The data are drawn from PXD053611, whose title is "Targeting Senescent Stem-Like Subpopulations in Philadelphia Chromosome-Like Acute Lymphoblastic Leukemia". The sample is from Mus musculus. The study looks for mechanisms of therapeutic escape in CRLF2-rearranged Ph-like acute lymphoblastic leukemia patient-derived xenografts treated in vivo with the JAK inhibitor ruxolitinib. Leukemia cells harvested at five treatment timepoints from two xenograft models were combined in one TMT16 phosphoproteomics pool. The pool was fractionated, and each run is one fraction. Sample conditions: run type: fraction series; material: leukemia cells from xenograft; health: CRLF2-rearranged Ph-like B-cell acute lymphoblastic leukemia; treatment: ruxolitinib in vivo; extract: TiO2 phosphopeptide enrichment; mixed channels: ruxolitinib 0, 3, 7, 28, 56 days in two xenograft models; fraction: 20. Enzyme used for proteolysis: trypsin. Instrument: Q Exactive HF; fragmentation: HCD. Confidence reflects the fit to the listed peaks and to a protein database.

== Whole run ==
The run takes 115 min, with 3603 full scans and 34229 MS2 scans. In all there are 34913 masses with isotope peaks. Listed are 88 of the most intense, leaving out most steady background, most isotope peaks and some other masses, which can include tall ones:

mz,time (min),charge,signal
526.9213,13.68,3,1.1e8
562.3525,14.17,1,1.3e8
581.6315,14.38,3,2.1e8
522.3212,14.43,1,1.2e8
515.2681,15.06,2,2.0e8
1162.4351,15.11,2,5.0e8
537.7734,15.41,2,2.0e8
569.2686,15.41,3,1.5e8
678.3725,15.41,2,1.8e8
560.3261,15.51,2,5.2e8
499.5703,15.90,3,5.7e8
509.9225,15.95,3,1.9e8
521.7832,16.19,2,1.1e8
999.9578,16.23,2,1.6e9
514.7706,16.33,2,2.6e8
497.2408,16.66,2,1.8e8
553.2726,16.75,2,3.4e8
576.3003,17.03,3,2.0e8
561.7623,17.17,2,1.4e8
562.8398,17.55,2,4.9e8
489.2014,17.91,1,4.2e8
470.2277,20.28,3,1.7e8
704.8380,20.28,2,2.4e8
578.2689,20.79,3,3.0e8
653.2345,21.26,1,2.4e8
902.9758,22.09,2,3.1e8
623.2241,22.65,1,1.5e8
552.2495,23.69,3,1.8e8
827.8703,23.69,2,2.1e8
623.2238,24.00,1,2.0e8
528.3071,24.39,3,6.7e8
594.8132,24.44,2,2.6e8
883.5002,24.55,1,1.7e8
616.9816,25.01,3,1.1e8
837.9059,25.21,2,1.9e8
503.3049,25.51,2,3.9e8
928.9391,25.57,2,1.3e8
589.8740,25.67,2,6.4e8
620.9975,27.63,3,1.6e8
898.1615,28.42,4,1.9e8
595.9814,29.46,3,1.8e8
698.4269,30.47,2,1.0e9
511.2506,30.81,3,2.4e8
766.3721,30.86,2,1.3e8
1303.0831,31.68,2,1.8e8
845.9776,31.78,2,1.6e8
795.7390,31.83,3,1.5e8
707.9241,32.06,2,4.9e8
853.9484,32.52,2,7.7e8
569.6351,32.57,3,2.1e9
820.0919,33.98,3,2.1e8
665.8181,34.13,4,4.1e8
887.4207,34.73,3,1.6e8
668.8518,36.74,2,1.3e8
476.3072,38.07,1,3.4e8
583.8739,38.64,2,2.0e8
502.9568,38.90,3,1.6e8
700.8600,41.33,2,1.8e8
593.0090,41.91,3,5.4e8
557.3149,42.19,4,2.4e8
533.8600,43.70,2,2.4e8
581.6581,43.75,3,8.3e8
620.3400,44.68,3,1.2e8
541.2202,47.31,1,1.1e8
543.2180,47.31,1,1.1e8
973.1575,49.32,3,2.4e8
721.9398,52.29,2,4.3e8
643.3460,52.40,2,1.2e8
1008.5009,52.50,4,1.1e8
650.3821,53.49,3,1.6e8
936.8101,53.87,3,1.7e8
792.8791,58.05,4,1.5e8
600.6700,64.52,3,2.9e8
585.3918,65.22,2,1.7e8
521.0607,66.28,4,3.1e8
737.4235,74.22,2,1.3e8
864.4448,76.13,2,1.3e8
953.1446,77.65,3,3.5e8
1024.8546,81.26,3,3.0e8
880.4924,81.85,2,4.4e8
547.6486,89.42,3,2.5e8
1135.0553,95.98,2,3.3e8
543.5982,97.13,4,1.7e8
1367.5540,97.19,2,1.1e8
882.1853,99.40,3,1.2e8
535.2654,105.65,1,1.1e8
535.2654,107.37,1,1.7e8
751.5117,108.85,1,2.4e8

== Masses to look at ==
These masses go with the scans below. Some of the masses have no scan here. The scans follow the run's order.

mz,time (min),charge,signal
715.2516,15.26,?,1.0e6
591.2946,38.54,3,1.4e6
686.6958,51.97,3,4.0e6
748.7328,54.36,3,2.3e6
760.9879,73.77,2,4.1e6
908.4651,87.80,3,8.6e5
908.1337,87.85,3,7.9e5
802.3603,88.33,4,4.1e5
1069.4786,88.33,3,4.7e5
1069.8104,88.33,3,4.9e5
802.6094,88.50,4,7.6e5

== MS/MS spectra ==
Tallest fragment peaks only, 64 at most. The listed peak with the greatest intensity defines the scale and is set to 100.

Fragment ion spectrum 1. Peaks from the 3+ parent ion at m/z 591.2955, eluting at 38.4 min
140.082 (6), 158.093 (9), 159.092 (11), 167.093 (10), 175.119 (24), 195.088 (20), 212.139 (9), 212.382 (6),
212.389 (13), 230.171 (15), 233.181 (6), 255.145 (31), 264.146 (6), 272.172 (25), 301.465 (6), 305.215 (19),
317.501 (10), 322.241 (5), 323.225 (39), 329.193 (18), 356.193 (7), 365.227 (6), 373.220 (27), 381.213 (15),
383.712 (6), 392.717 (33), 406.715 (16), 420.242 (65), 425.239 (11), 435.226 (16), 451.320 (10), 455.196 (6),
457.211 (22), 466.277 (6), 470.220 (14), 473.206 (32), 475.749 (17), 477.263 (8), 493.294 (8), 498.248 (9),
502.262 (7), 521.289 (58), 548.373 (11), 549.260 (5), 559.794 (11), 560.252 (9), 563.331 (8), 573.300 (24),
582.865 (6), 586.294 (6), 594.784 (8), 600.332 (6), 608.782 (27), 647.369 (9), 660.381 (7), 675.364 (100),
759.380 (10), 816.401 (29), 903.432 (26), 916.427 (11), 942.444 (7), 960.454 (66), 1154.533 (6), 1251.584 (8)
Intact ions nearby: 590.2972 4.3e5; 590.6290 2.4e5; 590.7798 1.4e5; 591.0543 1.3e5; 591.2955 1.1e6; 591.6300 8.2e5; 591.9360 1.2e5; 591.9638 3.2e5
Assignment: [TMTpro]-DTPGHGSGWAETPR (99%)
Fragment annotation: 158.093 is y1-NH3, 159.092 is imm(W), 167.093 is internal-GH-CO, 175.119 is y1, 195.088 is internal-GH, 255.145 is y2-NH3, 272.172 is y2, 305.215 is cleaved tag, 356.193 is y3-NH3, 373.220 is y3, 406.715 is b5++, 420.242 is b1, 435.226 is b6++, 493.294 is a2, 498.248 is b8-H2O++, 502.262 is y4, 521.289 is b2, 549.260 is y10++, 573.300 is y5, 600.332 is b3-H2O, 647.369 is a4, 675.364 is b4, 759.380 is y6, 816.401 is y7, 903.432 is y8, 942.444 is y9-H2O, 960.454 is y9, 1154.533 is y11, 1251.584 is y12

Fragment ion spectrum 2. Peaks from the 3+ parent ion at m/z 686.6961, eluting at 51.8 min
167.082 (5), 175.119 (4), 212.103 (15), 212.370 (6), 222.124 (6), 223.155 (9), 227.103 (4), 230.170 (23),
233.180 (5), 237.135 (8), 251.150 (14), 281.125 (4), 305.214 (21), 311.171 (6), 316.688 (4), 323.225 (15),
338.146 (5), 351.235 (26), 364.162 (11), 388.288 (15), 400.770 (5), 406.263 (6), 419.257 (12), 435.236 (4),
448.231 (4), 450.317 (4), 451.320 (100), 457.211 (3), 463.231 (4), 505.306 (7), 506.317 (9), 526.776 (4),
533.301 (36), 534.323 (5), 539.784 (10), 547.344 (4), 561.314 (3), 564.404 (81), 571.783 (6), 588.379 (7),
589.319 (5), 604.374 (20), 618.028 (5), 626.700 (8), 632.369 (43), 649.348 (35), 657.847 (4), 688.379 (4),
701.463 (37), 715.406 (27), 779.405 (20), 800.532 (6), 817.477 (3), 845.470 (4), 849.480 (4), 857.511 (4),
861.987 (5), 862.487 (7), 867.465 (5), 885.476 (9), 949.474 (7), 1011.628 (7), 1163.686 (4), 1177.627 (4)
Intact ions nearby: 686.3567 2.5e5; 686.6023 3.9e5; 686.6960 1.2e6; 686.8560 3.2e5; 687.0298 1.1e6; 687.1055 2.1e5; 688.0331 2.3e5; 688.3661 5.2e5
Assignment: [TMTpro]-NNVM[Oxidation]TS[Phospho]PNVHLK[TMTpro] (85%); [TMTpro]-NNVM[Oxidation]T[Phospho]SPNVHLK[TMTpro] (15%)
Fragment annotation, assuming the first: 212.103 is internal-PN, 223.155 is internal-HL-CO, 237.135 is internal-VH, 251.150 is internal-HL, 305.214 is cleaved tag, 311.171 is internal-PNV, 351.235 is y3++, 400.770 is y4++, 419.257 is b1, 448.231 is internal-PNVH, 451.320 is y1, 505.306 is a2, 506.317 is y6++, 533.301 is b2, 561.314 is internal-PNVHL, 564.404 is y2, 604.374 is a3, 632.369 is b3, 701.463 is y3, 715.406 is b4-CH4SO, 779.405 is b4, 800.532 is y4, 949.474 is b6-H3PO4, 1011.628 is y6

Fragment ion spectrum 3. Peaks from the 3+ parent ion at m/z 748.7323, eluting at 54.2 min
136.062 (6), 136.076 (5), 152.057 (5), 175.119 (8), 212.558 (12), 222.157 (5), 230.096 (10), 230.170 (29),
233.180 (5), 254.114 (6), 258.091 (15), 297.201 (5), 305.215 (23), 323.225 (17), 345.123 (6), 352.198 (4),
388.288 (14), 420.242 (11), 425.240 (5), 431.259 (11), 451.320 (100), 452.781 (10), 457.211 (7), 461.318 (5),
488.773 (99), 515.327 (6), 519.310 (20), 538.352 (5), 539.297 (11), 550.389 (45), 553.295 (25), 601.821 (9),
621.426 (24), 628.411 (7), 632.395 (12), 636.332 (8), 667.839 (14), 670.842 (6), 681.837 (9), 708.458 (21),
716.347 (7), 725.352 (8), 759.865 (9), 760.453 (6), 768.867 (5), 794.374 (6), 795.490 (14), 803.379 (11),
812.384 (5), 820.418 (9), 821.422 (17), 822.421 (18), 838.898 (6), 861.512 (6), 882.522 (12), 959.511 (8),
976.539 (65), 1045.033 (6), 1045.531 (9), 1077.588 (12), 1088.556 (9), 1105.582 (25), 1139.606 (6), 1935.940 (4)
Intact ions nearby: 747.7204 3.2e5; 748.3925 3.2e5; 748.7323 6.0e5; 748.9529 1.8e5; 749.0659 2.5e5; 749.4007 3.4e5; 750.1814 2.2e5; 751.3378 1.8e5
Assignment: [TMTpro]-RALSEDEPC[Carbamidomethyl]SSSAVK[TMTpro] (99%)
Fragment annotation: 230.096 is internal-PC[Carbamidomethyl]-CO, 258.091 is internal-PC[Carbamidomethyl], 305.215 is cleaved tag, 323.225 is b3++, 345.123 is internal-PC[Carbamidomethyl]S, 431.259 is b5++, 451.320 is y1, 461.318 is b1, 488.773 is b6++, 515.327 is b2-NH3, 550.389 is y2, 553.295 is b7++, 601.821 is b8++, 621.426 is y3, 628.411 is b3-NH3, 681.837 is b9++, 708.458 is y4, 716.347 is b10-H2O++, 725.352 is b10++, 759.865 is b11-H2O++, 768.867 is b11++, 795.490 is y5, 803.379 is b12-H2O++, 812.384 is b12++, 838.898 is b13-H2O++, 861.512 is b5, 882.522 is y6, 959.511 is b6-NH3, 976.539 is b6, 1077.588 is a7, 1088.556 is b7-NH3, 1105.582 is b7, 1139.606 is y8

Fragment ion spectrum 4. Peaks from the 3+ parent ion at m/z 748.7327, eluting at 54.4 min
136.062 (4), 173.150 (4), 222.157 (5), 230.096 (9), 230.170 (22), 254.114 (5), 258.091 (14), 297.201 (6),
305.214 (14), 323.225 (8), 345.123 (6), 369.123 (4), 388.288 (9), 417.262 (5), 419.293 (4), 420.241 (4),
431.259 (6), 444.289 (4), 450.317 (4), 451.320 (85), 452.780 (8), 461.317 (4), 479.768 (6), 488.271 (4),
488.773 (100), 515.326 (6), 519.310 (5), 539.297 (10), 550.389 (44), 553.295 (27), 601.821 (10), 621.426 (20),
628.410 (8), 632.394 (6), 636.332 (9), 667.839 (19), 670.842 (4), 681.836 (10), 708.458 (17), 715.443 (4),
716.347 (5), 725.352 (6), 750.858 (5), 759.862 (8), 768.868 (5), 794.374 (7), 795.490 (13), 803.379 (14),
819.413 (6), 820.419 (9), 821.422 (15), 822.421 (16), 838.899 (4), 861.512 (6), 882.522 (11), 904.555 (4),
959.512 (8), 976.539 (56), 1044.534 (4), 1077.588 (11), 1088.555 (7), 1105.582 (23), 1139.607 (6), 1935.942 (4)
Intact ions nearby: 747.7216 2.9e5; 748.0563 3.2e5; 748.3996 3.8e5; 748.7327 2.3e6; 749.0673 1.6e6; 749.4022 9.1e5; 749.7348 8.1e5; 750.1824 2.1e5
Same precursor as scan 3 and at about the same time. The peaks in common include scan 3's b11++, y1, y2, y3, y4, y5, y6 and y8.
Assignment: [TMTpro]-RALSEDEPC[Carbamidomethyl]SSSAVK[TMTpro] (99%)
Fragment annotation: 230.096 is internal-PC[Carbamidomethyl]-CO, 258.091 is internal-PC[Carbamidomethyl], 305.214 is cleaved tag, 323.225 is b3++, 345.123 is internal-PC[Carbamidomethyl]S, 431.259 is b5++, 451.320 is y1, 461.317 is b1, 479.768 is b6-H2O++, 488.773 is b6++, 515.326 is b2-NH3, 550.389 is y2, 553.295 is b7++, 601.821 is b8++, 621.426 is y3, 628.410 is b3-NH3, 681.836 is b9++, 708.458 is y4, 715.443 is b4-NH3, 716.347 is b10-H2O++, 725.352 is b10++, 759.862 is b11-H2O++, 768.868 is b11++, 795.490 is y5, 803.379 is b12-H2O++, 838.899 is b13-H2O++, 861.512 is b5, 882.522 is y6, 959.512 is b6-NH3, 976.539 is b6, 1077.588 is a7, 1088.555 is b7-NH3, 1105.582 is b7, 1139.607 is y8

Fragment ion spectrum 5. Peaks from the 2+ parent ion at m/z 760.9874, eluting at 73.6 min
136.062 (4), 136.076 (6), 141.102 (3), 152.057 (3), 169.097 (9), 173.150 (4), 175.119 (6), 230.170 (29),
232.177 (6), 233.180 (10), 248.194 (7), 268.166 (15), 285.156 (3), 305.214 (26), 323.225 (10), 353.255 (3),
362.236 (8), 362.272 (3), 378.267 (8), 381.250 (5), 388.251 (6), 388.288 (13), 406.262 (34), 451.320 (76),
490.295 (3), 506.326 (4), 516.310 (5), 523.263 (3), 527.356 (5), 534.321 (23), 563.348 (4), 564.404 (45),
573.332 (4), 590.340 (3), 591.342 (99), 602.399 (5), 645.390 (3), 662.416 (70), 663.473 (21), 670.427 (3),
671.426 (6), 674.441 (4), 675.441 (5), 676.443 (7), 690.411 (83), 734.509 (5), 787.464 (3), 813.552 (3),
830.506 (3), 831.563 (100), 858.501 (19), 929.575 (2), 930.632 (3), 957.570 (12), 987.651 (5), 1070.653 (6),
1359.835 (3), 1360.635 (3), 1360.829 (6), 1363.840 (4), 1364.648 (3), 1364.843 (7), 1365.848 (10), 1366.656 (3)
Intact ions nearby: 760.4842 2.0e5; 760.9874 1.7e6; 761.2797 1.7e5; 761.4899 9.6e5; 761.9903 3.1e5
Assignment: [TMTpro]-TQGVPAVLK[TMTpro] (99%)
Fragment annotation: 141.102 is internal-PA-CO, 169.097 is internal-PA, 268.166 is internal-VPA, 285.156 is internal-QGV, 305.214 is cleaved tag, 378.267 is a1, 381.250 is internal-PAVL, 406.262 is b1, 451.320 is y1, 506.326 is a2, 516.310 is b2-H2O, 534.321 is b2, 563.348 is a3, 564.404 is y2, 573.332 is b3-H2O, 591.342 is b3, 662.416 is a4, 663.473 is y3, 690.411 is b4, 734.509 is y4, 787.464 is b5, 830.506 is a6, 831.563 is y5, 858.501 is b6, 929.575 is a7, 930.632 is y6, 957.570 is b7, 987.651 is y7, 1070.653 is b8

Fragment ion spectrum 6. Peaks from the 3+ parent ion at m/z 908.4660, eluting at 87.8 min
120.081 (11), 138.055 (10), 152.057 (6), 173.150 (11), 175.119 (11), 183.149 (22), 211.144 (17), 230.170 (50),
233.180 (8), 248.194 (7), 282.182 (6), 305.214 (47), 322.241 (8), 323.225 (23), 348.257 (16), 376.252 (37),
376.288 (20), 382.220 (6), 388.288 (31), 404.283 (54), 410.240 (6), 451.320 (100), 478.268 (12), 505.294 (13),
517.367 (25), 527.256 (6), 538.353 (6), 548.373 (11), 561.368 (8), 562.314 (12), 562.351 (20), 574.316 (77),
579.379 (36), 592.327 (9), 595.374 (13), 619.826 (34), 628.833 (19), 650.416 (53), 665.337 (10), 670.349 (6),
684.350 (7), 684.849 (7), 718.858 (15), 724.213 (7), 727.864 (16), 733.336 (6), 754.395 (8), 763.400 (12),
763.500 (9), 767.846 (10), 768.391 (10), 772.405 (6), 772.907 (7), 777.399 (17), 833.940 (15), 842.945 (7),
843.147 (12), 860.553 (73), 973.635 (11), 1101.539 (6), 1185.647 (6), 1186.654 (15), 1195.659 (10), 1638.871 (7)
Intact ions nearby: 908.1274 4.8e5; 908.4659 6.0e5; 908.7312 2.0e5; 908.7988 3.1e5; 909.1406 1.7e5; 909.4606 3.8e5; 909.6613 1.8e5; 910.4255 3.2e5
Assignment: [TMTpro]-AES[Phospho]PAGRVSDES[Phospho]VLPLAQK[TMTpro] via the M+1 peak (50%); [TMTpro]-AES[Phospho]PAGRVS[Phospho]DESVLPLAQK[TMTpro] via the M+1 peak (50%)
Fragment annotation, assuming the first: 183.149 is internal-LP-CO, 211.144 is internal-LP, 282.182 is internal-PLA, 305.214 is cleaved tag, 348.257 is a1, 376.252 is b1, 382.220 is internal-PAGR, 410.240 is internal-PLAQ, 451.320 is y1, 478.268 is b7-H3PO4++, 505.294 is b2, 527.256 is b7++, 561.368 is y2-H2O, 562.351 is y2-NH3, 574.316 is b3-H3PO4, 579.379 is y2, 628.833 is b10-H3PO4++, 650.416 is y3, 733.336 is b11-H2O++, 763.500 is y4, 777.399 is y11-NH3++, 860.553 is y5, 973.635 is y6

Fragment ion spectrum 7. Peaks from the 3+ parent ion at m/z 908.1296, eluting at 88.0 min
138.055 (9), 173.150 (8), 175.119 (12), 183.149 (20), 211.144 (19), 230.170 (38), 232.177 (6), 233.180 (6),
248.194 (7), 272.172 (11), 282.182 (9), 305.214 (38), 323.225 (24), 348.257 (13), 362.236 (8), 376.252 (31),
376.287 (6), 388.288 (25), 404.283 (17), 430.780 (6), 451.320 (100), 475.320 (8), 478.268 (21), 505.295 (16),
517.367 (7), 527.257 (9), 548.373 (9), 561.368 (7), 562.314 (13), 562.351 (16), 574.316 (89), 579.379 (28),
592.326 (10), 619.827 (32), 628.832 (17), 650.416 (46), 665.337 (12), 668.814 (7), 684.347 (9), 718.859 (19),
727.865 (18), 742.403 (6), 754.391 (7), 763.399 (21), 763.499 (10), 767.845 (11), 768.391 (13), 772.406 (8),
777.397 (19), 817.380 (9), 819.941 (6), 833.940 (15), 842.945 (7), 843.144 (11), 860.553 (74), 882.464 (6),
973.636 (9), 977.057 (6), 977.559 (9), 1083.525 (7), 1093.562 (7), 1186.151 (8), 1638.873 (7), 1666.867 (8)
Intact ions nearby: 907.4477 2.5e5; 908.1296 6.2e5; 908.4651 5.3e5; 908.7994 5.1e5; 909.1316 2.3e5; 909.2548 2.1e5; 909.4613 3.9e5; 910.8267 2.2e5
Assignment: [TMTpro]-AES[Phospho]PAGRVS[Phospho]DESVLPLAQK[TMTpro] (85%); [TMTpro]-AES[Phospho]PAGRVSDES[Phospho]VLPLAQK[TMTpro] (15%)
Fragment annotation, assuming the first: 183.149 is internal-LP-CO, 211.144 is internal-LP, 282.182 is internal-PLA, 305.214 is cleaved tag, 348.257 is a1, 376.252 is b1, 430.780 is y5++, 451.320 is y1, 478.268 is b7-H3PO4++, 505.295 is b2, 527.257 is b7++, 561.368 is y2-H2O, 562.351 is y2-NH3, 574.316 is b3-H3PO4, 579.379 is y2, 650.416 is y3, 668.814 is b10-H3PO4++, 742.403 is b5-H3PO4, 763.499 is y4, 777.397 is y11-NH3++, 860.553 is y5, 973.636 is y6, 977.057 is y16-H3PO4++, 977.559 is y16-H3PO4++ M+1

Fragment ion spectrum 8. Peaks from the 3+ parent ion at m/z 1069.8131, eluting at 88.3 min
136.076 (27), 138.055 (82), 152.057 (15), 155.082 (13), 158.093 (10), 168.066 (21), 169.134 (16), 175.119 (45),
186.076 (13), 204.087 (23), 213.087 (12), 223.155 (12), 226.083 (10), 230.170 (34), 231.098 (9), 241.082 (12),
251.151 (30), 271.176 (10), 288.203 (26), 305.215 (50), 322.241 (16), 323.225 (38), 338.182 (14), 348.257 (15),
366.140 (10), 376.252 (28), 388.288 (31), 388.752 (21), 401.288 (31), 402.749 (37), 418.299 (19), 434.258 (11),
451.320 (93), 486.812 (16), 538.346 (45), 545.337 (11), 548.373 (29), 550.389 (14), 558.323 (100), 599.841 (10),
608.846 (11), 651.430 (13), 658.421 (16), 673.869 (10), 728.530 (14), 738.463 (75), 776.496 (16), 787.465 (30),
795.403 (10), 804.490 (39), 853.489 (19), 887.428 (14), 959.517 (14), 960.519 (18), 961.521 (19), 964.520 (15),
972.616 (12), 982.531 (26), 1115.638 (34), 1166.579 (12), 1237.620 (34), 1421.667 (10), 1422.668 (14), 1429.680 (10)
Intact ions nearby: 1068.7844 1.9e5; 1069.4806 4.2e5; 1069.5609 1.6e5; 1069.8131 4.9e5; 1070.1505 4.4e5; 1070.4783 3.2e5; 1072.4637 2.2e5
Assignment: [TMTpro]-RTLEPVDTEEDS[Phospho]DAS[Phospho]DEDSLHLLR via the M+1 peak (90%); [TMTpro]-RTLEPVDT[Phospho]EEDSDAS[Phospho]DEDSLHLLR via the M+1 peak (5%)
Fragment annotation, assuming the first: 158.093 is y1-NH3, 175.119 is y1, 213.087 is internal-TE-H2O, 223.155 is internal-LH-CO, 231.098 is internal-TE, 251.151 is internal-LH, 271.176 is y2-NH3, 288.203 is y2, 305.215 is cleaved tag, 338.182 is internal-SLH, 401.288 is y3, 402.749 is b4++, 538.346 is y4, 545.337 is b2-NH3, 558.323 is b7++, 599.841 is b8-H2O++, 608.846 is b8++, 651.430 is y5, 658.421 is b3-NH3, 738.463 is y6, 776.496 is a4, 787.465 is b4-NH3, 795.403 is b11++, 804.490 is b4, 853.489 is y7, 887.428 is b13-H3PO4++, 964.520 is y8-H2O, 982.531 is y8, 1115.638 is b7, 1166.579 is y10-H3PO4, 1237.620 is y11-H3PO4

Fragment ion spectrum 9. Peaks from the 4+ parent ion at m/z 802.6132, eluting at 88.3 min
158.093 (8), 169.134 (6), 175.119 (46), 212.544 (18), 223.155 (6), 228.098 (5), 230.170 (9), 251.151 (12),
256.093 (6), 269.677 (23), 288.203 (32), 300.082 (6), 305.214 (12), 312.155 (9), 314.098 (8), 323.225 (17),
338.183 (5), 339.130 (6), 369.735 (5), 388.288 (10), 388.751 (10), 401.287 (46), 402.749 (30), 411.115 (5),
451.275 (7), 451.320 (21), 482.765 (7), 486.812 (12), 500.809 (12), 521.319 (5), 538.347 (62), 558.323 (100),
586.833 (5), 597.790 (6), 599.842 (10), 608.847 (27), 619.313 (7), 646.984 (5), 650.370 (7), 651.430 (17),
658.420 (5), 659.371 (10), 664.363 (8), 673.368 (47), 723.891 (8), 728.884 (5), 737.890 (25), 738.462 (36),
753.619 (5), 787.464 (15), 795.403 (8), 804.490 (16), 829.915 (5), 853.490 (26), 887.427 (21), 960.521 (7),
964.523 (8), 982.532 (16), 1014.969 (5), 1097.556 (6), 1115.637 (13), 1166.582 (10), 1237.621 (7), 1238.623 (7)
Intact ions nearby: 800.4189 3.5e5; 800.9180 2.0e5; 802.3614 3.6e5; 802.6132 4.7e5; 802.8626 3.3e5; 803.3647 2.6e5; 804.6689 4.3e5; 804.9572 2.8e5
Assignment: [TMTpro]-RTLEPVDTEEDS[Phospho]DAS[Phospho]DEDSLHLLR via the M+1 peak (95%)
Fragment annotation: 158.093 is y1-NH3, 175.119 is y1, 223.155 is internal-LH-CO, 251.151 is internal-LH, 269.677 is y4++, 288.203 is y2, 305.214 is cleaved tag, 312.155 is internal-PVD, 338.183 is internal-SLH, 369.735 is y6++, 401.287 is y3, 402.749 is b4++, 451.275 is b5++, 482.765 is y8-H2O++, 500.809 is b6++, 521.319 is y4-NH3, 538.347 is y4, 558.323 is b7++, 599.842 is b8-H2O++, 608.847 is b8++, 619.313 is y11-H3PO4++, 651.430 is y5, 658.420 is b3-NH3, 664.363 is b9-H2O++, 673.368 is b9++, 728.884 is b10-H2O++, 737.890 is b10++, 738.462 is y6, 787.464 is b4-NH3, 795.403 is b11++, 804.490 is b4, 829.915 is b12-H3PO4++, 853.490 is y7, 887.427 is b13-H3PO4++, 964.523 is y8-H2O, 982.532 is y8, 1097.556 is y9, 1115.637 is b7, 1166.582 is y10-H3PO4, 1237.621 is y11-H3PO4, 1238.623 is y11-H3PO4 M+1

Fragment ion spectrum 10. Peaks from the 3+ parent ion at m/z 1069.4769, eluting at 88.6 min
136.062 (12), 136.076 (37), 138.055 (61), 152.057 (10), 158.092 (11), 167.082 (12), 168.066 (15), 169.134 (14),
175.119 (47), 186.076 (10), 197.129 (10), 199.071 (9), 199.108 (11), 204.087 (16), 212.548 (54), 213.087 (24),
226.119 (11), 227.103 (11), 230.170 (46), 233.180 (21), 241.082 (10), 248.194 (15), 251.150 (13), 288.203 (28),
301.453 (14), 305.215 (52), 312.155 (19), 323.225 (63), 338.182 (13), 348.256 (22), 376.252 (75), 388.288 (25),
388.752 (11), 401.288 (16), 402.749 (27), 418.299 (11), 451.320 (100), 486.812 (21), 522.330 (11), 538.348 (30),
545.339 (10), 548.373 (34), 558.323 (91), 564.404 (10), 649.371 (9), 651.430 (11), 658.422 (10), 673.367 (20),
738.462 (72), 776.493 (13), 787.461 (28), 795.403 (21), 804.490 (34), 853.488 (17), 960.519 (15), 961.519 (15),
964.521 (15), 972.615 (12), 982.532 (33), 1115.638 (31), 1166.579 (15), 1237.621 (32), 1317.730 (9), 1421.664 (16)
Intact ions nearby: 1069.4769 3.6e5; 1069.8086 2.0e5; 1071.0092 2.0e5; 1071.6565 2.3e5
Assignment: [TMTpro]-RTLEPVDTEEDS[Phospho]DAS[Phospho]DEDSLHLLR (98%)
Fragment annotation: 158.092 is y1-NH3, 175.119 is y1, 288.203 is y2, 305.215 is cleaved tag, 312.155 is internal-PVD, 338.182 is internal-SLH, 401.288 is y3, 402.749 is b4++, 538.348 is y4, 545.339 is b2-NH3, 558.323 is b7++, 651.430 is y5, 658.422 is b3-NH3, 673.367 is b9++, 738.462 is y6, 776.493 is a4, 787.461 is b4-NH3, 795.403 is b11++, 804.490 is b4, 853.488 is y7, 964.521 is y8-H2O, 982.532 is y8, 1115.638 is b7, 1166.579 is y10-H3PO4, 1237.621 is y11-H3PO4

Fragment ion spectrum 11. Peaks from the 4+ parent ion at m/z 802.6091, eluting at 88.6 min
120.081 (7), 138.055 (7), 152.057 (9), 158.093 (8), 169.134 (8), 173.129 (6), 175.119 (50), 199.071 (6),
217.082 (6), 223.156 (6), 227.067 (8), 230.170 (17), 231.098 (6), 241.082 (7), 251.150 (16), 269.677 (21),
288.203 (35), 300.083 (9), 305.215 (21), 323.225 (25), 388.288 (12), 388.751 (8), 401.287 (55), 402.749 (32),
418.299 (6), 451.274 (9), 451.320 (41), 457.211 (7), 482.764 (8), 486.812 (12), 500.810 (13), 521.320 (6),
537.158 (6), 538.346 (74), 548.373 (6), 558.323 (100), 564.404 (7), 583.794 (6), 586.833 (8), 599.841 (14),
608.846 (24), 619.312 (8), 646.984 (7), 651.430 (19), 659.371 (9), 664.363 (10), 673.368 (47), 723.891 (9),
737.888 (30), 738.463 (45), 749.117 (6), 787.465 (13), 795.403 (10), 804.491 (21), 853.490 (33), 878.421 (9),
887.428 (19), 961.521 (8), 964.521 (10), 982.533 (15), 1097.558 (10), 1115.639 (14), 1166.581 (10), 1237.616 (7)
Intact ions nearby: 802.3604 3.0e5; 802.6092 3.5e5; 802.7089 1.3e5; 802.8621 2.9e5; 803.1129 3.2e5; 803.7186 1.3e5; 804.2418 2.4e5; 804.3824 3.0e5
Assignment: [TMTpro]-RTLEPVDTEEDS[Phospho]DAS[Phospho]DEDSLHLLR via the M+1 peak (98%)
Fragment annotation: 158.093 is y1-NH3, 175.119 is y1, 199.071 is internal-DT-H2O, 217.082 is internal-DT, 223.156 is internal-LH-CO, 231.098 is internal-TE, 251.150 is internal-LH, 269.677 is y4++, 288.203 is y2, 305.215 is cleaved tag, 401.287 is y3, 402.749 is b4++, 451.274 is b5++, 482.764 is y8-H2O++, 500.810 is b6++, 521.320 is y4-NH3, 538.346 is y4, 558.323 is b7++, 583.794 is y10-H3PO4++, 599.841 is b8-H2O++, 608.846 is b8++, 619.312 is y11-H3PO4++, 651.430 is y5, 664.363 is b9-H2O++, 673.368 is b9++, 737.888 is b10++, 738.463 is y6, 787.465 is b4-NH3, 795.403 is b11++, 804.491 is b4, 853.490 is y7, 887.428 is b13-H3PO4++, 964.521 is y8-H2O, 982.533 is y8, 1097.558 is y9, 1115.639 is b7, 1166.581 is y10-H3PO4, 1237.616 is y11-H3PO4

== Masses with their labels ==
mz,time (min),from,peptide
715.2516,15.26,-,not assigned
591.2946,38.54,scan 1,[TMTpro]-DTPGHGSGWAETPR
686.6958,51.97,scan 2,[TMTpro]-NNVM[Oxidation]TS[Phospho]PNVHLK[TMTpro] (site uncertain)
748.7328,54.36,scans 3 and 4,[TMTpro]-RALSEDEPC[Carbamidomethyl]SSSAVK[TMTpro]
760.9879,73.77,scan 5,[TMTpro]-TQGVPAVLK[TMTpro]
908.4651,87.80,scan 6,[TMTpro]-AES[Phospho]PAGRVSDES[Phospho]VLPLAQK[TMTpro] via the M+1 peak (site uncertain)
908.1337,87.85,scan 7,[TMTpro]-AES[Phospho]PAGRVS[Phospho]DESVLPLAQK[TMTpro] (site uncertain)
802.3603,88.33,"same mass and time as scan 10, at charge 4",[TMTpro]-RTLEPVDTEEDS[Phospho]DAS[Phospho]DEDSLHLLR
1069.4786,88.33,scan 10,[TMTpro]-RTLEPVDTEEDS[Phospho]DAS[Phospho]DEDSLHLLR
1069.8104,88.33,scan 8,[TMTpro]-RTLEPVDTEEDS[Phospho]DAS[Phospho]DEDSLHLLR via the M+1 peak (site uncertain)
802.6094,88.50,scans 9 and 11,[TMTpro]-RTLEPVDTEEDS[Phospho]DAS[Phospho]DEDSLHLLR via the M+1 peak